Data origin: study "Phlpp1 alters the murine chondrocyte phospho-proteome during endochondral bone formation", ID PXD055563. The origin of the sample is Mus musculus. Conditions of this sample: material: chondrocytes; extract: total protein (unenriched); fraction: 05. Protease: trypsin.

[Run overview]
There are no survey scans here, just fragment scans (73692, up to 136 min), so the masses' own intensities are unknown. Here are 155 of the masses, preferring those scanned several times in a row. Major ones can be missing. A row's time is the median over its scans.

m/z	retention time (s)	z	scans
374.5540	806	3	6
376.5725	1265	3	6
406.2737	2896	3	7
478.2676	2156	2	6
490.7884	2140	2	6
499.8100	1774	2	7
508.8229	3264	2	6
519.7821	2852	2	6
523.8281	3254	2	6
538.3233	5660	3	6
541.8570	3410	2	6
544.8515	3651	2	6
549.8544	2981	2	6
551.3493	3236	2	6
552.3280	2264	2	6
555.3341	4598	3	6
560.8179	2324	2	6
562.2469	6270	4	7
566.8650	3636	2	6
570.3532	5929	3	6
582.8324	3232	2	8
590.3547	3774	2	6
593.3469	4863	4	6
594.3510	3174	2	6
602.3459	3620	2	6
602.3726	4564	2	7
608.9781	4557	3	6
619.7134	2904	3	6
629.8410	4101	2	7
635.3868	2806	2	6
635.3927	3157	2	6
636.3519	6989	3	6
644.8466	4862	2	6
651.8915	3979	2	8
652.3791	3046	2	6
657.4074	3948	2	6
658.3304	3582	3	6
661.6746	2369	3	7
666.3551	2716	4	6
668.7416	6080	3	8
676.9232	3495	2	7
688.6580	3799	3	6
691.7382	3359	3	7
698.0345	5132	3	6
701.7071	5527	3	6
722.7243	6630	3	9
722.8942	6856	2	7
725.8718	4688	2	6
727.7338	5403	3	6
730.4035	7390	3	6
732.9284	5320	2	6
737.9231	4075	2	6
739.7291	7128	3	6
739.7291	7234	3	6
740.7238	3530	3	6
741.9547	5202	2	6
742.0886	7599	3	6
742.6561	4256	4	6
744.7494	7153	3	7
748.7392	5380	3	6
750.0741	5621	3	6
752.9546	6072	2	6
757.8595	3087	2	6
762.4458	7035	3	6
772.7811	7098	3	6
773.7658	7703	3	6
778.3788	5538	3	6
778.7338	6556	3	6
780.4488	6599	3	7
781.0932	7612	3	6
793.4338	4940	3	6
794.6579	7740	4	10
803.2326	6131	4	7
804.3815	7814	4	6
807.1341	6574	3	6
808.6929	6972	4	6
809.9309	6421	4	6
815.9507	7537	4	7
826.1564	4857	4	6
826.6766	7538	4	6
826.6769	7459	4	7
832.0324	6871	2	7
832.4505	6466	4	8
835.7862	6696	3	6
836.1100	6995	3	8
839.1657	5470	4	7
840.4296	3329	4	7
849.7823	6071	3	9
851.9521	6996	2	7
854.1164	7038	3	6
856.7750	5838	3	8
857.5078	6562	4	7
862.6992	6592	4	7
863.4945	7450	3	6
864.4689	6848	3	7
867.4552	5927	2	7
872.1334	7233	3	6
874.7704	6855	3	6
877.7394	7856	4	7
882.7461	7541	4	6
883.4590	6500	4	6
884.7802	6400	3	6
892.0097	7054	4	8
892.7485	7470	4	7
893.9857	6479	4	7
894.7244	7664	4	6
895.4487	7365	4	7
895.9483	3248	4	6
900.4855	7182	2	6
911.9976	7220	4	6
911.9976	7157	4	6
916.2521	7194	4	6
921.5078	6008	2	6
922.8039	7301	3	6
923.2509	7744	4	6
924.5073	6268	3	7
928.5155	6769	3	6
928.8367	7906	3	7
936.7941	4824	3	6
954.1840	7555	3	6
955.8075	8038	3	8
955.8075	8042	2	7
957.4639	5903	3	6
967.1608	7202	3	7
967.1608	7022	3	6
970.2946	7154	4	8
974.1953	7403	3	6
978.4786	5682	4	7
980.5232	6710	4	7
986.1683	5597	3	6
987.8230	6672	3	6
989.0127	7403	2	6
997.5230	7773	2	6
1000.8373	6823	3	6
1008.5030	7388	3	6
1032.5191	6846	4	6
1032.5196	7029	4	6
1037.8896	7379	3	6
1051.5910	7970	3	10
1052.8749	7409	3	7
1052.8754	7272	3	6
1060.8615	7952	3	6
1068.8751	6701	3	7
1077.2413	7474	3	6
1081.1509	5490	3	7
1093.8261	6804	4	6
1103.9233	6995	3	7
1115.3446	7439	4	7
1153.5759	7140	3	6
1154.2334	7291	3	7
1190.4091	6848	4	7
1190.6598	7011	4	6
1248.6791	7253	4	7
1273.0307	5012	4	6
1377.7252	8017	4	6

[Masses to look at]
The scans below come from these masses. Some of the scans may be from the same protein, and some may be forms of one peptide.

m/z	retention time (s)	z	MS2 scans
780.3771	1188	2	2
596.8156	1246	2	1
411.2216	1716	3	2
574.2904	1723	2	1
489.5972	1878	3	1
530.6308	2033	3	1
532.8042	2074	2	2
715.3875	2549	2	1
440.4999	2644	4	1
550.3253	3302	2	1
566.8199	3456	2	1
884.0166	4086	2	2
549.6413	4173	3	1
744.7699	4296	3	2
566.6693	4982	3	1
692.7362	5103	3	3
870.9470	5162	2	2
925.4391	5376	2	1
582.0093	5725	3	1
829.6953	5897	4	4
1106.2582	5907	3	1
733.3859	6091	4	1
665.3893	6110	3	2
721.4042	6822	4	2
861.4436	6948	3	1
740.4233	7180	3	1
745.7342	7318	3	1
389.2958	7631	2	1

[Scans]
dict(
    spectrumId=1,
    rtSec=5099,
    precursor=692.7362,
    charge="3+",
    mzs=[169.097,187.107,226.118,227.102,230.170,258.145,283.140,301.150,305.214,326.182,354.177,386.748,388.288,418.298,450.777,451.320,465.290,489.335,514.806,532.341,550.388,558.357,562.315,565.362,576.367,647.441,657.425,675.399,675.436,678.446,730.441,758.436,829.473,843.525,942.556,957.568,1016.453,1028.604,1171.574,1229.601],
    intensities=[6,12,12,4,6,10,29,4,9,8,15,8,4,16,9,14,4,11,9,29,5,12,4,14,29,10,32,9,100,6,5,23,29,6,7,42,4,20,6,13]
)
Explained peaks: 305.214: tag ion, 418.298: b1, 451.320: y1, 532.341: b2, 565.362: y2, 678.446: y3, 730.441: a4, 758.436: b4, 829.473: b5, 942.556: b6
Peptide: [TMTpro]-LNPEALQAEQLNK[TMTpro]
Confidence: 99%

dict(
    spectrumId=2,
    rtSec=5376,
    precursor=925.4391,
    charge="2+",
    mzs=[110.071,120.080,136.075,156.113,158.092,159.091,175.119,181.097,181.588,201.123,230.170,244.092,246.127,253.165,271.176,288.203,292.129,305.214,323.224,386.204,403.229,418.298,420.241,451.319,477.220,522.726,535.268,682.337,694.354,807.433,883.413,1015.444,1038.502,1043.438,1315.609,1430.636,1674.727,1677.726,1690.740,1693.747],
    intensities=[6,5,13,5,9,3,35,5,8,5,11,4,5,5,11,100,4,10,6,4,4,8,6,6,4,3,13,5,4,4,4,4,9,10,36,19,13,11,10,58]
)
Explained peaks: 120.080: imm F, 136.075: imm Y, 158.092: y1-17, 175.119: y1, 244.092: internal QD, 271.176: y2-17, 288.203: y2, 292.129: internal YQ, 305.214: tag ion, 386.204: y3-17, 403.229: y3, 420.241: b1, 535.268: b2, 682.337: b3, 694.354: y5, 807.433: y6, 883.413: b5, 1015.444: a6, 1043.438: b6, 1315.609: y10, 1430.636: y11
Peptide: [TMTpro]-DDFSNC[Carbamidomethyl]LYQDLR
Confidence: 99%

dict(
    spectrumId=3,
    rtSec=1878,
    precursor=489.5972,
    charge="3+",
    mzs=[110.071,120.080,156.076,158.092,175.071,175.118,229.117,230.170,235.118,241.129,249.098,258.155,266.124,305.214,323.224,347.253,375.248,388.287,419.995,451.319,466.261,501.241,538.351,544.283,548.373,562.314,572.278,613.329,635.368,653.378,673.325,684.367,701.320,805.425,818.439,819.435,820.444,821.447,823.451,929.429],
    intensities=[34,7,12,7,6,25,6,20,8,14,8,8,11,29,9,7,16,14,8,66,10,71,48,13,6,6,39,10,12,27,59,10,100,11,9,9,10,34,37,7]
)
Explained peaks: 229.117: internal LD, 241.129: b2-17, 258.155: b2, 305.214: tag ion, 451.319: y1, 501.241: b4, 538.351: y2, 544.283: a5, 572.278: b5, 635.368: y3-18, 653.378: y3, 673.325: a6, 701.320: b6, 929.429: b8
Peptide: TRQDAELDSK[TMTpro]
Confidence: 99%

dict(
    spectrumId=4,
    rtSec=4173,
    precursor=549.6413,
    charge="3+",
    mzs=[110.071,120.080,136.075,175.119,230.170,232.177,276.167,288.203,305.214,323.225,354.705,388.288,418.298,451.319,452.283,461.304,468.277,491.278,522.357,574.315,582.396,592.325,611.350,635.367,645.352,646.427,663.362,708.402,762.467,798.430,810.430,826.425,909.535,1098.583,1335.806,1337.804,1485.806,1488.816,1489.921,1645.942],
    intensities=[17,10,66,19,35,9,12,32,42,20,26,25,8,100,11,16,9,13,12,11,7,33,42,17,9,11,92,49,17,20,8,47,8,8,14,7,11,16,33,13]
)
Explained peaks: 136.075: imm Y, 305.214: tag ion, 354.705: y3^2, 451.319: y1, 491.278: b2, 574.315: b3-18, 592.325: b3, 611.350: y2, 635.367: a4, 645.352: b4-18, 663.362: b4, 708.402: y3, 798.430: a5, 826.425: b5
Peptide: [TMTpro]-GETAYLPC[Carbamidomethyl]K[TMTpro]
Confidence: 99%

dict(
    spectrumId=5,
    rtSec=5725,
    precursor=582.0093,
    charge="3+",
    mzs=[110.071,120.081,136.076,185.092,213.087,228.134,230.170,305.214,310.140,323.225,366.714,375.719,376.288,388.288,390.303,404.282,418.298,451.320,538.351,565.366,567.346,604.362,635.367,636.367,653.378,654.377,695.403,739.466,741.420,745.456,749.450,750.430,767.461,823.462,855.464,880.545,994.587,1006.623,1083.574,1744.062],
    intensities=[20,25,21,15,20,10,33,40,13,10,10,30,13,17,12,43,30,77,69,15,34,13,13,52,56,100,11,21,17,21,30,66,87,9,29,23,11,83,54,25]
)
Explained peaks: 136.076: imm Y, 185.092: internal PD-28, 213.087: internal PD, 228.134: internal LN, 305.214: tag ion, 366.714: y4-18^2, 375.719: y4^2, 376.288: a1, 404.282: b1, 451.320: y1, 538.351: y2, 567.346: b2, 635.367: y3-18, 636.367: b3-18, 653.378: y3, 654.377: b3, 739.466: a4, 749.450: b4-18, 750.430: y4, 767.461: b4, 880.545: b5, 994.587: b6
Peptide: [TMTpro]-VYSLLNPDSK[TMTpro]
Confidence: 99%

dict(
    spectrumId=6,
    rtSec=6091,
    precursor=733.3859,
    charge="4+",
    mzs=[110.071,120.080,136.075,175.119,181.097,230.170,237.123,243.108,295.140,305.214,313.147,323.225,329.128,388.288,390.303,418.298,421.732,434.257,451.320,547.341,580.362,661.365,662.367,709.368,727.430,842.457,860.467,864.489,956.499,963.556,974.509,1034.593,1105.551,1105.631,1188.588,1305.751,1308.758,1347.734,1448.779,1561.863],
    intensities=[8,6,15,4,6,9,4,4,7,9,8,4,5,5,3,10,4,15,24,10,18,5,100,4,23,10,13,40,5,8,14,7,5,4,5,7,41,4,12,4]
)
Explained peaks: 110.071: imm H, 120.080: imm F, 136.075: imm Y, 243.108: internal NQ, 305.214: tag ion, 434.257: b1, 451.320: y1, 547.341: b2, 580.362: y2, 662.367: b3, 727.430: y3, 842.457: b5-18, 860.467: b5, 864.489: y4, 956.499: b6-18, 963.556: y5, 974.509: b6, 1034.593: y6, 1105.551: b7, 1105.631: y7, 1188.588: b8-18, 1347.734: y9, 1448.779: y10, 1561.863: y11
Peptide: [TMTpro]-ELDPTNMTYITNQAAVHFEK[TMTpro]
Confidence: 99%

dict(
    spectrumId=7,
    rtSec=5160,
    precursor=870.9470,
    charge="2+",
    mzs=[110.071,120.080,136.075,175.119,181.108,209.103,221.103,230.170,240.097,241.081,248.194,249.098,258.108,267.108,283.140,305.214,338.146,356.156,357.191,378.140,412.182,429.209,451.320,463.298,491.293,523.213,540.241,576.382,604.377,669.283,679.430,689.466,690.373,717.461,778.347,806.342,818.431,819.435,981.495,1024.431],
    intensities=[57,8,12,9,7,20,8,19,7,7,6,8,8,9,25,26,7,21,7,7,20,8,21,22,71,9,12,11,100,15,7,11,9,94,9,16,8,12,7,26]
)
Explained peaks: 110.071: imm H, 181.108: internal HA-28, 209.103: internal HA, 240.097: internal QE-18, 249.098: internal EH-18, 258.108: internal QE, 267.108: internal EH, 283.140: internal PGQ, 305.214: tag ion, 338.146: y3-18, 356.156: y3, 412.182: internal PGQE, 463.298: a1, 491.293: b1, 540.241: internal PGQEQ, 576.382: a2, 604.377: b2, 669.283: internal PGQEQE, 689.466: a3, 717.461: b3, 1024.431: y9
Peptide: [TMTpro]-WLIPGQEQEHAE
Confidence: 90%
Further peaks fit a co-eluting peptide: [TMTpro]-AANEAGYFNEEM[Oxidation]APIEVK[TMTpro], 3+, precursor 869.78. Ions: 451.320: y1, 679.430: y3, 690.373: b4, 818.431: b6, 981.495: b7

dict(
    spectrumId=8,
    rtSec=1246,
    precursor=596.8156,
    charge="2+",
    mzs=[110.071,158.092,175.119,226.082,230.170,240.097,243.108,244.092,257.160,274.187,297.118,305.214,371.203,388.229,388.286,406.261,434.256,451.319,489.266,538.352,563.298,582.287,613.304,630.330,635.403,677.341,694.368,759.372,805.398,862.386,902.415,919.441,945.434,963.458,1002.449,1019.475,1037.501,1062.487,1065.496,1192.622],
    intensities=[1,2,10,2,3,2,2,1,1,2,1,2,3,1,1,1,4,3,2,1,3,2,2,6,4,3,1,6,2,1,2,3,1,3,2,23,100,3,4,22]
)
Explained peaks: 158.092: y1-17, 175.119: y1, 257.160: y2-17, 274.187: y2, 305.214: tag ion, 371.203: y3-17, 388.229: y3, 406.261: a1, 434.256: b1, 563.298: b2, 613.304: y5-17, 630.330: y5, 677.341: b3, 759.372: y6, 805.398: b4, 902.415: b5-17, 919.441: b5, 1192.622: precursor
Peptide: [TMTpro]-EENQNVR
Confidence: 99%

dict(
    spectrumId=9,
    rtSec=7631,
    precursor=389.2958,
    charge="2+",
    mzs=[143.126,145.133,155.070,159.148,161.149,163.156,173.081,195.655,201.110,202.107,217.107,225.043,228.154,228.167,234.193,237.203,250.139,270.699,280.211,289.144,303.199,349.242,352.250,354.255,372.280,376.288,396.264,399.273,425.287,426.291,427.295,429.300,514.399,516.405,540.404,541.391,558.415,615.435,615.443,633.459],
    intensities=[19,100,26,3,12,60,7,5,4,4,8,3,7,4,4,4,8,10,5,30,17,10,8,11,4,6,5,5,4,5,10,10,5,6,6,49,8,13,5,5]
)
Explained peaks: no ion series assigned
Peptide: no reliable match

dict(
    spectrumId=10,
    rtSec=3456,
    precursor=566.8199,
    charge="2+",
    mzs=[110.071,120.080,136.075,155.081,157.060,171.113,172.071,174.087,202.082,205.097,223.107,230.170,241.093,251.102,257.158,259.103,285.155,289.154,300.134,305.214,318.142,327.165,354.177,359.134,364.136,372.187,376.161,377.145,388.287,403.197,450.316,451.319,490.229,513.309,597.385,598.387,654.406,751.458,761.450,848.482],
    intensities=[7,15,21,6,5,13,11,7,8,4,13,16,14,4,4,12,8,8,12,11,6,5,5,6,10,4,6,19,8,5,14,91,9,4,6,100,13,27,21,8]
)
Explained peaks: 120.080: imm F, 136.075: imm Y, 171.113: b2, 172.071: internal GN, 174.087: internal NS-28, 202.082: internal NS, 223.107: internal SY-28, 241.093: internal GNS-18, 251.102: internal SY, 257.158: a3, 259.103: internal GNS, 285.155: b3, 305.214: tag ion, 354.177: b4-18, 372.187: b4, 451.319: y1, 598.387: y2, 761.450: y3, 848.482: y4
Peptide: IGNSYFK[TMTpro]
Confidence: 98%

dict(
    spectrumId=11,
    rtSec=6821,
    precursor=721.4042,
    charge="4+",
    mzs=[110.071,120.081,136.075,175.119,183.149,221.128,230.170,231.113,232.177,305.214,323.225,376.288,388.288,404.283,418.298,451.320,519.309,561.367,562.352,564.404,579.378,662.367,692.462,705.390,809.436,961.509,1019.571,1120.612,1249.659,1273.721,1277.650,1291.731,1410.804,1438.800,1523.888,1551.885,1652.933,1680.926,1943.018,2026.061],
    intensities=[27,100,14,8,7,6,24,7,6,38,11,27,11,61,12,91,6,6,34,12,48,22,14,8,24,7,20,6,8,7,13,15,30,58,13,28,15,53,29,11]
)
Explained peaks: 120.081: imm F, 136.075: imm Y, 305.214: tag ion, 376.288: a1, 404.283: b1, 451.320: y1, 561.367: y2-18, 562.352: y2-17, 579.378: y2, 692.462: y3, 1273.721: b9-18, 1291.731: b9, 1410.804: a10, 1438.800: b10, 1523.888: a11, 1551.885: b11, 1652.933: a12, 1680.926: b12, 1943.018: b14, 2026.061: b15-18
Peptide: [TMTpro]-VPTVSRPYSFIEFDTFIQK[TMTpro]
Confidence: 99%

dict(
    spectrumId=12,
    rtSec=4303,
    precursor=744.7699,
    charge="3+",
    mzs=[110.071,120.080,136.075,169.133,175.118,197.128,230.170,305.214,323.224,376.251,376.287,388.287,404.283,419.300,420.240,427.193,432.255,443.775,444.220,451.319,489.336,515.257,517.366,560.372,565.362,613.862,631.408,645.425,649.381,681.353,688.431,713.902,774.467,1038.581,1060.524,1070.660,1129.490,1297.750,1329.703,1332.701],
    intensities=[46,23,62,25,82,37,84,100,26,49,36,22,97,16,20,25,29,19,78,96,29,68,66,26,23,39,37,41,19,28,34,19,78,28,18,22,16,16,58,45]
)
Explained peaks: 305.214: tag ion, 451.319: y1, 565.362: y2, 613.862: b8^2, 649.381: b9^2, 713.902: b10^2, 1297.750: b9
Peptide: [TMTpro]-RLNPEALQAEQLNK[TMTpro]
Confidence: 90%

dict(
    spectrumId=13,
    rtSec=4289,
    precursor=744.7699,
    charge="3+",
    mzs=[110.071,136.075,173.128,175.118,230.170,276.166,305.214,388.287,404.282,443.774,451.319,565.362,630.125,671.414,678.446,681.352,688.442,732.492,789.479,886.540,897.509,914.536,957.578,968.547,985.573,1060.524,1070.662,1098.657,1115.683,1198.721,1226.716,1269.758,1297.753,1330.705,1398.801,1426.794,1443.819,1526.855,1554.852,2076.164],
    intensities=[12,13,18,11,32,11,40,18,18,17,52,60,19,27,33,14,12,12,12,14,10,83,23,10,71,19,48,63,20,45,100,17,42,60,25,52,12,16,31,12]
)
The same precursor as scan 12 and at about the same time. Recurring here: that scan's b9, y1 and y2.
Explained peaks: 305.214: tag ion, 451.319: y1, 565.362: y2, 671.414: b3-17, 678.446: y3, 688.442: b3, 789.479: y4-17, 886.540: a5, 897.509: b5-17, 914.536: b5, 957.578: a6, 968.547: b6-17, 985.573: b6, 1070.662: a7, 1098.657: b7, 1198.721: a8, 1226.716: b8, 1269.758: a9, 1297.753: b9, 1398.801: a10, 1426.794: b10, 1526.855: y11-18, 1554.852: b11
Peptide: [TMTpro]-RLNPEALQAEQLNK[TMTpro]
Confidence: 99%

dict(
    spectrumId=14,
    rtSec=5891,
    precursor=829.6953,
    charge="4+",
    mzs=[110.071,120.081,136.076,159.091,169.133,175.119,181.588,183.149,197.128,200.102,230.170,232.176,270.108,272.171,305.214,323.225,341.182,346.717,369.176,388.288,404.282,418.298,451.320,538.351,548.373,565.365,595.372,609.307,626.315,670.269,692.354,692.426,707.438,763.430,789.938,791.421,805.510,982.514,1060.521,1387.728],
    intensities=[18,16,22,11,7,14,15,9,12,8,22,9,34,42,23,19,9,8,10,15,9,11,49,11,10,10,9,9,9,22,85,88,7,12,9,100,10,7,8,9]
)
Explained peaks: 169.133: internal VP-28, 197.128: internal VP, 200.102: internal AQ, 270.108: internal PGD, 305.214: tag ion, 346.717: y4^2, 369.176: internal DVPG, 451.320: y1, 538.351: y2, 595.372: y3, 626.315: internal PVAQET, 692.354: b4, 692.426: y4, 763.430: a5, 791.421: b5, 805.510: y5, 1060.521: b8
Peptide: [TMTpro]-ANSDVPGDVADDVPVAQETVQVIPGSK[TMTpro]
Confidence: 90%

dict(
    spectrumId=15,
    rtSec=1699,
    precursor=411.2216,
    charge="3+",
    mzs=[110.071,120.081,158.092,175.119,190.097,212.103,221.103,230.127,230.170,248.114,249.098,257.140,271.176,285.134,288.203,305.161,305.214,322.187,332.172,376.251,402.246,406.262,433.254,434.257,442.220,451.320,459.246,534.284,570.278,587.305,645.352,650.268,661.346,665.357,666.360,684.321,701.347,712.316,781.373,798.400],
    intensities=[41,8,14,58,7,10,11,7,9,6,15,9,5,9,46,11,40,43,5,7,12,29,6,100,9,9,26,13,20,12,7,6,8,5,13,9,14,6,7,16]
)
Explained peaks: 110.071: imm H, 120.081: imm F, 158.092: y1-17, 175.119: y1, 212.103: internal PN, 230.127: y3^2, 257.140: internal HF-28, 285.134: internal HF, 305.161: y2-17, 305.214: tag ion, 322.187: y2, 406.262: a1, 434.257: b1, 442.220: y3-17, 459.246: y3, 570.278: y4-17, 587.305: y4, 645.352: b3, 684.321: y5-17, 701.347: y5, 781.373: y6-17, 798.400: y6
Peptide: [TMTpro]-EPNQHFR
Confidence: 99%

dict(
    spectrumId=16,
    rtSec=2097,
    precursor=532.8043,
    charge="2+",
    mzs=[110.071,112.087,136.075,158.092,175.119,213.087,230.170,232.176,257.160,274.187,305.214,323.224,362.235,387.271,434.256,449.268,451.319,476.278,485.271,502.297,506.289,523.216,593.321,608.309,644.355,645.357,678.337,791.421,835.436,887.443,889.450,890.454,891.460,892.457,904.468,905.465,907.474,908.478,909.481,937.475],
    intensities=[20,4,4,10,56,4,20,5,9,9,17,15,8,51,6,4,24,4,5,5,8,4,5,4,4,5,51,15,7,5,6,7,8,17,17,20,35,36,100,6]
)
Explained peaks: 112.087: imm R-17, 158.092: y1-17, 175.119: y1, 257.160: y2-17, 274.187: y2, 305.214: tag ion, 362.235: b1, 387.271: y3, 476.278: b2, 485.271: y4-17, 502.297: y4, 678.337: b4, 791.421: b5
Peptide: [TMTpro]-GNSDIVR
Confidence: 99%

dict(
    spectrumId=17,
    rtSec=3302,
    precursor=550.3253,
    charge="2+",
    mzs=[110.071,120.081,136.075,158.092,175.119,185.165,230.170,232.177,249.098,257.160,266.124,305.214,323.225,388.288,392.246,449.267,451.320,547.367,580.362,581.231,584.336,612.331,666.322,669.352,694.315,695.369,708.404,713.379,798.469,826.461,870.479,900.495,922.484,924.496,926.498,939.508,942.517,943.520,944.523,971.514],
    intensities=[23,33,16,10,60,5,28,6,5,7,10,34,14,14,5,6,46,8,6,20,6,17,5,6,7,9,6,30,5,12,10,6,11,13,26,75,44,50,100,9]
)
Explained peaks: 136.075: imm Y, 158.092: y1-17, 175.119: y1, 257.160: y2-17, 305.214: tag ion, 392.246: b1, 449.267: b2, 584.336: a3, 612.331: b3, 695.369: b4-18, 708.404: y6, 713.379: b4, 798.469: a5, 826.461: b5
Peptide: [TMTpro]-SGYTLVR
Confidence: 99%

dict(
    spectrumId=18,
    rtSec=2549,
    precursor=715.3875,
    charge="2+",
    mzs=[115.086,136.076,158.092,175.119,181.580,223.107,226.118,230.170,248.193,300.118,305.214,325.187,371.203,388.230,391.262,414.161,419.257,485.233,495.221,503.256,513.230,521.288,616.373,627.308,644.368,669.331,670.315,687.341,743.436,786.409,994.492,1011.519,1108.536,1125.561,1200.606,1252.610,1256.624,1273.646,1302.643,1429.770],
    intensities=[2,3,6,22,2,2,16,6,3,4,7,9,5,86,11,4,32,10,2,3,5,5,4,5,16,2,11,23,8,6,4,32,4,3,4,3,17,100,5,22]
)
Explained peaks: 158.092: y1-17, 175.119: y1, 226.118: internal PQ, 300.118: internal PSD, 305.214: tag ion, 325.187: internal PQV, 371.203: y4-17, 388.230: y4, 391.262: a1, 414.161: internal PSDGG, 419.257: b1, 503.256: y5, 513.230: internal PSDGGV, 616.373: a3, 644.368: b3, 669.331: y7-18, 670.315: y7-17, 687.341: y7, 743.436: b4, 786.409: y8, 994.492: y10-17, 1011.519: y10, 1429.770: precursor
Peptide: [TMTpro]-NPQVPSDGGVR
Confidence: 99%

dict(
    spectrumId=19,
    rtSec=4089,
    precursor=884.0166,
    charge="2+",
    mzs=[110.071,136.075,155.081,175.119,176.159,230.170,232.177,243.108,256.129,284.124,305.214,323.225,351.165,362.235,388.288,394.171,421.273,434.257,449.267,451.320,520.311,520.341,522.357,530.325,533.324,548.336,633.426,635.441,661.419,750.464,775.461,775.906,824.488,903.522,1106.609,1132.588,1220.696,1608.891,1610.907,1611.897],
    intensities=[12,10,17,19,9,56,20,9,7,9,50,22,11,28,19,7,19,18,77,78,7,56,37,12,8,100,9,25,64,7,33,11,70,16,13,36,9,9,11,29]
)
Explained peaks: 243.108: internal NQ, 305.214: tag ion, 362.235: b1, 421.273: a2, 449.267: b2, 451.320: y1, 520.341: a3, 522.357: y2, 530.325: b3-18, 548.336: b3, 633.426: a4, 635.441: y3, 661.419: b4, 750.464: y4, 775.461: b5, 903.522: b6, 1106.609: y7, 1132.588: b8
Peptide: [TMTpro]-GSVINQNDLAK[TMTpro]
Confidence: 99%

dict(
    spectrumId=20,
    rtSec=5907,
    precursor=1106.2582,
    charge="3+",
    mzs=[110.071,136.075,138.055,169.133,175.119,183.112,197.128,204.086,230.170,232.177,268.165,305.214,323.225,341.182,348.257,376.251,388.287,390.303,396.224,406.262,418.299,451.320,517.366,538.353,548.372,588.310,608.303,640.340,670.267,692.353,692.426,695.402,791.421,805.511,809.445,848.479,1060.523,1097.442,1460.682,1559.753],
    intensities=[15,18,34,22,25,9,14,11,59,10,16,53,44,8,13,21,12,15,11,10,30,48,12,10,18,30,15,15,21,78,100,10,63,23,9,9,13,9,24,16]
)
Explained peaks: 169.133: internal VP-28, 197.128: internal VP, 268.165: internal PVA, 305.214: tag ion, 348.257: a1, 376.251: b1, 396.224: internal PVAQ, 451.320: y1, 538.353: y2, 692.353: b4, 692.426: y4, 791.421: b5, 805.511: y5, 1060.523: b8, 1460.682: b12, 1559.753: b13
Peptide: [TMTpro]-ANSDVPGDVADDVPVAQETVQVIPGSK[TMTpro] selected as M+1
Confidence: 90%

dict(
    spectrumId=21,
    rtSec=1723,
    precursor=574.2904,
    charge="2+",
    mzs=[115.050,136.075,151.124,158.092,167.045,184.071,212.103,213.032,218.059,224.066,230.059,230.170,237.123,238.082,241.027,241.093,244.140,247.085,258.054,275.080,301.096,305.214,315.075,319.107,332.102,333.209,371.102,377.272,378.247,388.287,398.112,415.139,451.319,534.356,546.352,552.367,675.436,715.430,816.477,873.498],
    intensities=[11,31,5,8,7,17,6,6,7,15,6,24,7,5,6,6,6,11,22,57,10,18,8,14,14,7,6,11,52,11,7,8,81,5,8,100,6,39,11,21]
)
Explained peaks: 136.075: imm Y, 218.059: internal C[Carbamidomethyl]G, 247.085: a2, 258.054: b2-17, 275.080: b2, 301.096: internal C[Carbamidomethyl]GT-18, 305.214: tag ion, 315.075: b3-17, 319.107: internal C[Carbamidomethyl]GT, 332.102: b3, 415.139: b4-18, 451.319: y1, 534.356: y2-18, 552.367: y2, 715.430: y3, 816.477: y4, 873.498: y5
Peptide: NC[Carbamidomethyl]GTYTK[TMTpro]
Confidence: 99%

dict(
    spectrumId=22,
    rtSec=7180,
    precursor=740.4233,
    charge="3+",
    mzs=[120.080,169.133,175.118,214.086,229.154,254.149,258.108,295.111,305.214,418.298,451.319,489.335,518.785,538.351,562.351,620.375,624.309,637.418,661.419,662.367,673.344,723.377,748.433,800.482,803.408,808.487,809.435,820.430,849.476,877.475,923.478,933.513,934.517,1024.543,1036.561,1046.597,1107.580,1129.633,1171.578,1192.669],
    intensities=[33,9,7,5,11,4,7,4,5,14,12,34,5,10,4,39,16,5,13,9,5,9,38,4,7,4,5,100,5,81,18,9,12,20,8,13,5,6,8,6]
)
Explained peaks: 120.080: imm F, 305.214: tag ion, 451.319: y1, 538.351: y2, 637.418: y3, 662.367: b3, 800.482: y4, 809.435: b4, 923.478: b5, 1036.561: b6
Peptide: [TMTpro]-EEVFNILQAAYVSK[TMTpro]
Confidence: 98%

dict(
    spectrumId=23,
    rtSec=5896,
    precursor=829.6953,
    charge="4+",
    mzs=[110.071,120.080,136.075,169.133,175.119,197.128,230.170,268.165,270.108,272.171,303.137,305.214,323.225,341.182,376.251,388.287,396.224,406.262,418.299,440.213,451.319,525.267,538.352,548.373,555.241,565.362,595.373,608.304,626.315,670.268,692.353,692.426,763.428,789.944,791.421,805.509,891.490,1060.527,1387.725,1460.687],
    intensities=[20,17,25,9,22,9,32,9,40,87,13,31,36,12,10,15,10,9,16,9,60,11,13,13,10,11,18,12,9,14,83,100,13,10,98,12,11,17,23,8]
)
Same precursor as scan 14 and at about the same time. Shared peaks include that scan's b4, b5, b8, y1, y2, y3, y4 and y5.
Explained peaks: 169.133: internal VP-28, 197.128: internal VP, 268.165: internal PVA, 270.108: internal PGD, 305.214: tag ion, 376.251: b1, 396.224: internal PVAQ, 440.213: internal PGDVA, 451.319: y1, 525.267: internal PVAQE, 538.352: y2, 555.241: internal PGDVAD, 595.373: y3, 626.315: internal PVAQET, 692.353: b4, 692.426: y4, 763.428: a5, 791.421: b5, 805.509: y5, 1060.527: b8, 1460.687: b12
Peptide: [TMTpro]-ANSDVPGDVADDVPVAQETVQVIPGSK[TMTpro]
Confidence: 90%

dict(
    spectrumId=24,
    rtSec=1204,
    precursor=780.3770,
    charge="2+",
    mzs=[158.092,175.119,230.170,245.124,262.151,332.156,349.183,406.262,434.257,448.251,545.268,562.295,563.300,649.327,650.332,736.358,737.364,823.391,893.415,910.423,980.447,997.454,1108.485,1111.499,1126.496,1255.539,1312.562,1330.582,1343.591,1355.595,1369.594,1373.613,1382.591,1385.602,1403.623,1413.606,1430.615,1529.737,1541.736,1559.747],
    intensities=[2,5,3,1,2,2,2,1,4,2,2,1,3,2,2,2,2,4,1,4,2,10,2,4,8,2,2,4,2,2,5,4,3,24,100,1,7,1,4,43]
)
Explained peaks: 158.092: y1-17, 175.119: y1, 245.124: y2-17, 262.151: y2, 332.156: y3-17, 349.183: y3, 406.262: a1, 434.257: b1, 448.251: y4, 545.268: y5-17, 562.295: y5, 563.300: b2, 649.327: y6, 650.332: b3, 736.358: y7, 737.364: b4, 823.391: y8, 893.415: b6-18, 910.423: y9, 980.447: b7-18, 997.454: y10, 1108.485: y11-18, 1126.496: y11, 1559.747: precursor
Peptide: [TMTpro]-EESSSSSNVSSR
Confidence: 99%

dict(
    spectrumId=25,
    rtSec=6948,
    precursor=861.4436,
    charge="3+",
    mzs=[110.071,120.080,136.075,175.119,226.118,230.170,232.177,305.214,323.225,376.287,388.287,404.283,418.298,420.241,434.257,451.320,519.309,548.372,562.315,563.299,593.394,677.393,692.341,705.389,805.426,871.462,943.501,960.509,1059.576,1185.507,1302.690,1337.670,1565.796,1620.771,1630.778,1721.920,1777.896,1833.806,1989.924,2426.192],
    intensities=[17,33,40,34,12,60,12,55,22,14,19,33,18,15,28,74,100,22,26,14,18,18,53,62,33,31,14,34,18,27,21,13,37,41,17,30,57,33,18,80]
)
Explained peaks: 120.080: imm F, 305.214: tag ion, 434.257: b1, 451.320: y1, 563.299: b2, 593.394: y3, 692.341: b3, 805.426: b4, 1337.670: y9, 1630.778: b11, 1777.896: y13, 1989.924: b14
Peptide: [TMTpro]-EEEIPETISFEMLDAAK[TMTpro] with a sodium ion in place of a proton (+21.982 Da); the site is not settled
Confidence: 90%

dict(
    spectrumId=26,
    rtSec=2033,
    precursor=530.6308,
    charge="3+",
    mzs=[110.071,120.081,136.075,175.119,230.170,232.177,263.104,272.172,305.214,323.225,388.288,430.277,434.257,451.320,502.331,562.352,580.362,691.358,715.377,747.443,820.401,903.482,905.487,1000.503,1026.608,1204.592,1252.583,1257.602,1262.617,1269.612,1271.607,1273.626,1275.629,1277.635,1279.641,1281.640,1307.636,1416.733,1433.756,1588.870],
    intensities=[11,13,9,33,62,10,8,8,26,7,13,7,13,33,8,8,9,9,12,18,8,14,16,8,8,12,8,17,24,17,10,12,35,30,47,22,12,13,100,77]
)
Explained peaks: 136.075: imm Y, 175.119: y1, 305.214: tag ion, 434.257: b1, 691.358: b3, 820.401: b4
Peptide: [TMTpro]-EQEEYK[TMTpro]R
Confidence: 90%

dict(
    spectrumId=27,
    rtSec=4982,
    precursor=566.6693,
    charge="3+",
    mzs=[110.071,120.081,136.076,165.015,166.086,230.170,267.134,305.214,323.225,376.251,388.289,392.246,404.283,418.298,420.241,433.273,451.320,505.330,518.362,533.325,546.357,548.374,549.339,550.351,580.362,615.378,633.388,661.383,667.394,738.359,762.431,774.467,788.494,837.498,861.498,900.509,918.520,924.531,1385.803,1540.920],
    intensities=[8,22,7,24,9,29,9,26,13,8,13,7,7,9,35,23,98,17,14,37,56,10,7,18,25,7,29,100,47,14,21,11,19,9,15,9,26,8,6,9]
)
Explained peaks: 305.214: tag ion, 392.246: a1, 420.241: b1, 451.320: y1, 505.330: a2, 533.325: b2, 580.362: y2, 633.388: a3, 661.383: b3, 667.394: y3, 774.467: b4, 837.498: y5, 861.498: b5, 900.509: b6-18, 918.520: b6, 924.531: y6
Peptide: [TMTpro]-DLQISGLSEK[TMTpro]
Confidence: 99%

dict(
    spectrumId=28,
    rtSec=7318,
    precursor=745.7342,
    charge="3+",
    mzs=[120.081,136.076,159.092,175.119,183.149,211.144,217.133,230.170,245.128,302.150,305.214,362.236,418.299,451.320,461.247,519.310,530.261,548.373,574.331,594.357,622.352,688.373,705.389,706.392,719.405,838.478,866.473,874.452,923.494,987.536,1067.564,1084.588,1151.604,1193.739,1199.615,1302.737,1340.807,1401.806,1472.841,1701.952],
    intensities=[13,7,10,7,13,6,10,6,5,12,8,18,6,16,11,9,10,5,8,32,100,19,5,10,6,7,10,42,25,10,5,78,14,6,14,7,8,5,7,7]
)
Explained peaks: 120.081: imm F, 136.076: imm Y, 159.092: imm W, 175.119: y1, 183.149: internal PI-28, 211.144: internal PI, 217.133: internal PF-28, 245.128: internal PF, 302.150: internal PFG, 305.214: tag ion, 362.236: b1, 461.247: y4, 530.261: internal PFGID, 574.331: y5, 594.357: a3, 622.352: b3, 688.373: y6, 719.405: b4, 838.478: a5, 866.473: b5, 874.452: y7, 923.494: b6, 987.536: y8, 1067.564: y9-17, 1084.588: y9, 1151.604: b8, 1199.615: y10
Peptide: [TMTpro]-GPYPFGIDPIWNLATNR
Confidence: 99%

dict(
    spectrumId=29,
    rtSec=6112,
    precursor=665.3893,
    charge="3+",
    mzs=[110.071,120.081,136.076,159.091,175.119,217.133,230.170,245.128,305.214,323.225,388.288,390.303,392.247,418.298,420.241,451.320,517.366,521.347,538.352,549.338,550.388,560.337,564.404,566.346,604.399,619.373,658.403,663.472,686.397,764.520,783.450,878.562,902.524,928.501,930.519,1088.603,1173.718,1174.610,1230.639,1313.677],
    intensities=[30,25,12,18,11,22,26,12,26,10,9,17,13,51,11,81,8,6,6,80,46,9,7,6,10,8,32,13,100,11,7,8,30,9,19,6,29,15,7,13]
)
Explained peaks: 110.071: imm H, 120.081: imm F, 159.091: imm W, 217.133: internal PF-28, 245.128: internal PF, 305.214: tag ion, 390.303: a1, 418.298: b1, 451.320: y1, 521.347: a2, 549.338: b2, 550.388: y2, 658.403: a3, 663.472: y3, 686.397: b3, 764.520: y4, 783.450: b4, 878.562: y5, 902.524: a5, 930.519: b5, 1230.639: b7, 1313.677: b8-18
Peptide: [TMTpro]-IMHPFWNTIVK[TMTpro]
Confidence: 99%

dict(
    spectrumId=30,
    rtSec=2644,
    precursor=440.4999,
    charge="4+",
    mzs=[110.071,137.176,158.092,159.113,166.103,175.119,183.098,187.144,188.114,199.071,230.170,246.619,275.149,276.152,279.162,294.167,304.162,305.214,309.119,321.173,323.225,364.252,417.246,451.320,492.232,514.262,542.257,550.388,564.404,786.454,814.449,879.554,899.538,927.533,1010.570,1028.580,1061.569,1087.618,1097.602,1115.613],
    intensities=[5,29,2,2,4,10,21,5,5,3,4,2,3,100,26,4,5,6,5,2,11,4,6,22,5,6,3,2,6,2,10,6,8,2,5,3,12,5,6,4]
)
Explained peaks: 110.071: imm H, 158.092: y1-17, 175.119: y1, 304.162: y2, 305.214: tag ion, 417.246: y3, 514.262: y4-17, 786.454: a4, 814.449: b4, 899.538: a5, 927.533: b5, 1010.570: b6-18, 1028.580: b6, 1087.618: a7, 1097.602: b7-18, 1115.613: b7
Peptide: [TMTpro]-RHESLTSLNLER
Confidence: 99%

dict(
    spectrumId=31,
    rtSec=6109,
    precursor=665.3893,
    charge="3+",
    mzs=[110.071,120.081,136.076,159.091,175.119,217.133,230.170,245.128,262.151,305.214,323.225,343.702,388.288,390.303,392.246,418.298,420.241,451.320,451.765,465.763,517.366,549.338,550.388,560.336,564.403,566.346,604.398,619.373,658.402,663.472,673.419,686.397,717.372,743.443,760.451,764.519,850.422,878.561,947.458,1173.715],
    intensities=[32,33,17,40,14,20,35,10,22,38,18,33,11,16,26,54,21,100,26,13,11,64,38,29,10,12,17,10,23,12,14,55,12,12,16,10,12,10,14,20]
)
The same precursor as scan 29 and at about the same time. The peaks in common include scan 29's b1, b2, b3, y1, y2, y3, y4 and y5.
Explained peaks: 110.071: imm H, 120.081: imm F, 159.091: imm W, 217.133: internal PF-28, 245.128: internal PF, 305.214: tag ion, 343.702: b3^2, 390.303: a1, 418.298: b1, 451.320: y1, 465.763: b5^2, 549.338: b2, 550.388: y2, 658.402: a3, 663.472: y3, 686.397: b3, 764.519: y4, 878.561: y5
Peptide: [TMTpro]-IMHPFWNTIVK[TMTpro]
Confidence: 99%

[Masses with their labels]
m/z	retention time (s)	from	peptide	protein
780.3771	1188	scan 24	[TMTpro]-EESSSSSNVSSR	Tcea1
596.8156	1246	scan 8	[TMTpro]-EENQNVR	Mphosph8
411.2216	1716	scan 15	[TMTpro]-EPNQHFR	Enpp1
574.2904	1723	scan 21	NC[Carbamidomethyl]GTYTK[TMTpro]	Enpp1
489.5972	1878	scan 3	TRQDAELDSK[TMTpro]	Trps1
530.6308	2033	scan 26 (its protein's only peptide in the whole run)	[TMTpro]-EQEEYK[TMTpro]R	Myh7b (or a close relative) (rests on one peptide)
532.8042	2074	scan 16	[TMTpro]-GNSDIVR	Mphosph8
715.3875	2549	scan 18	[TMTpro]-NPQVPSDGGVR	Trps1
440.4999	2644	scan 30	[TMTpro]-RHESLTSLNLER	Fam162a
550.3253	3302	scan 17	[TMTpro]-SGYTLVR	Atp6v0a2
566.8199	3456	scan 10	IGNSYFK[TMTpro]	Stip1
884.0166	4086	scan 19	[TMTpro]-GSVINQNDLAK[TMTpro]	Trps1
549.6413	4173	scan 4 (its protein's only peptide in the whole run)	[TMTpro]-GETAYLPC[Carbamidomethyl]K[TMTpro]	Cxadr (rests on one peptide)
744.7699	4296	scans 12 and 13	[TMTpro]-RLNPEALQAEQLNK[TMTpro]	Trps1
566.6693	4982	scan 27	[TMTpro]-DLQISGLSEK[TMTpro]	Trps1
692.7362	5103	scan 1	[TMTpro]-LNPEALQAEQLNK[TMTpro]	Trps1
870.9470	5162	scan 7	[TMTpro]-WLIPGQEQEHAE	Txndc15
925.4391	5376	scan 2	[TMTpro]-DDFSNC[Carbamidomethyl]LYQDLR	Enpp1
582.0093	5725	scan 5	[TMTpro]-VYSLLNPDSK[TMTpro]	Trps1
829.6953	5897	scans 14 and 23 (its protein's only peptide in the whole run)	[TMTpro]-ANSDVPGDVADDVPVAQETVQVIPGSK[TMTpro]	Osbpl2 (rests on one peptide)
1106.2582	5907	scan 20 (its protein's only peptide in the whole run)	[TMTpro]-ANSDVPGDVADDVPVAQETVQVIPGSK[TMTpro] selected as M+1	Osbpl2 (rests on one peptide)
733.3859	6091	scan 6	[TMTpro]-ELDPTNMTYITNQAAVHFEK[TMTpro]	Stip1
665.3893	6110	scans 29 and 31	[TMTpro]-IMHPFWNTIVK[TMTpro]	Selenoi
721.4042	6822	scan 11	[TMTpro]-VPTVSRPYSFIEFDTFIQK[TMTpro]	Sec22b
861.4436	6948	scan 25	[TMTpro]-EEEIPETISFEMLDAAK[TMTpro] with a sodium ion in place of a proton (+21.982 Da) (unlocalised)	Fam162a
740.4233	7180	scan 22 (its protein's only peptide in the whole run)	[TMTpro]-EEVFNILQAAYVSK[TMTpro]	Met (rests on one peptide)
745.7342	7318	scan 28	[TMTpro]-GPYPFGIDPIWNLATNR	Atp6v0a2
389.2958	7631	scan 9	unknown	-

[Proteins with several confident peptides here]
- Scans 1, 3, 5, 12, 13, 18, 19 and 27: 7 peptides of Zinc finger transcription factor Trps1 (Trps1, Q925H1). These scans cover residues 74-83, 186-196, 254-263, 478-488, 746-755 and 952-965 of its 1281 residues.
- Scans 2, 15 and 21: 3 peptides of Ectonucleotide pyrophosphatase/phosphodiesterase family member 1 (Enpp1, P06802). These scans cover residues 222-228, 464-470 and 687-698 of its 906 residues.
- Scans 6 and 10: 2 peptides of Stress-induced-phosphoprotein 1 (Stip1, Q60864). These scans cover residues 253-272 and 306-312 of its 543 residues.
- Scans 8 and 16: 2 peptides of M-phase phosphoprotein 8 (Mphosph8, Q3TYA6). These scans cover residues 287-293 and 676-682 of its 858 residues.
- Scans 17 and 28: 2 peptides of V-type proton ATPase 116 kDa subunit a 2 (Atp6v0a2, P15920). These scans cover residues 527-543 and 686-692 of its 856 residues.
- Scans 25 and 30: 2 peptides of Protein FAM162A (Fam162a, Q9D6U8). These scans cover residues 81-97 and 129-140 of its 155 residues.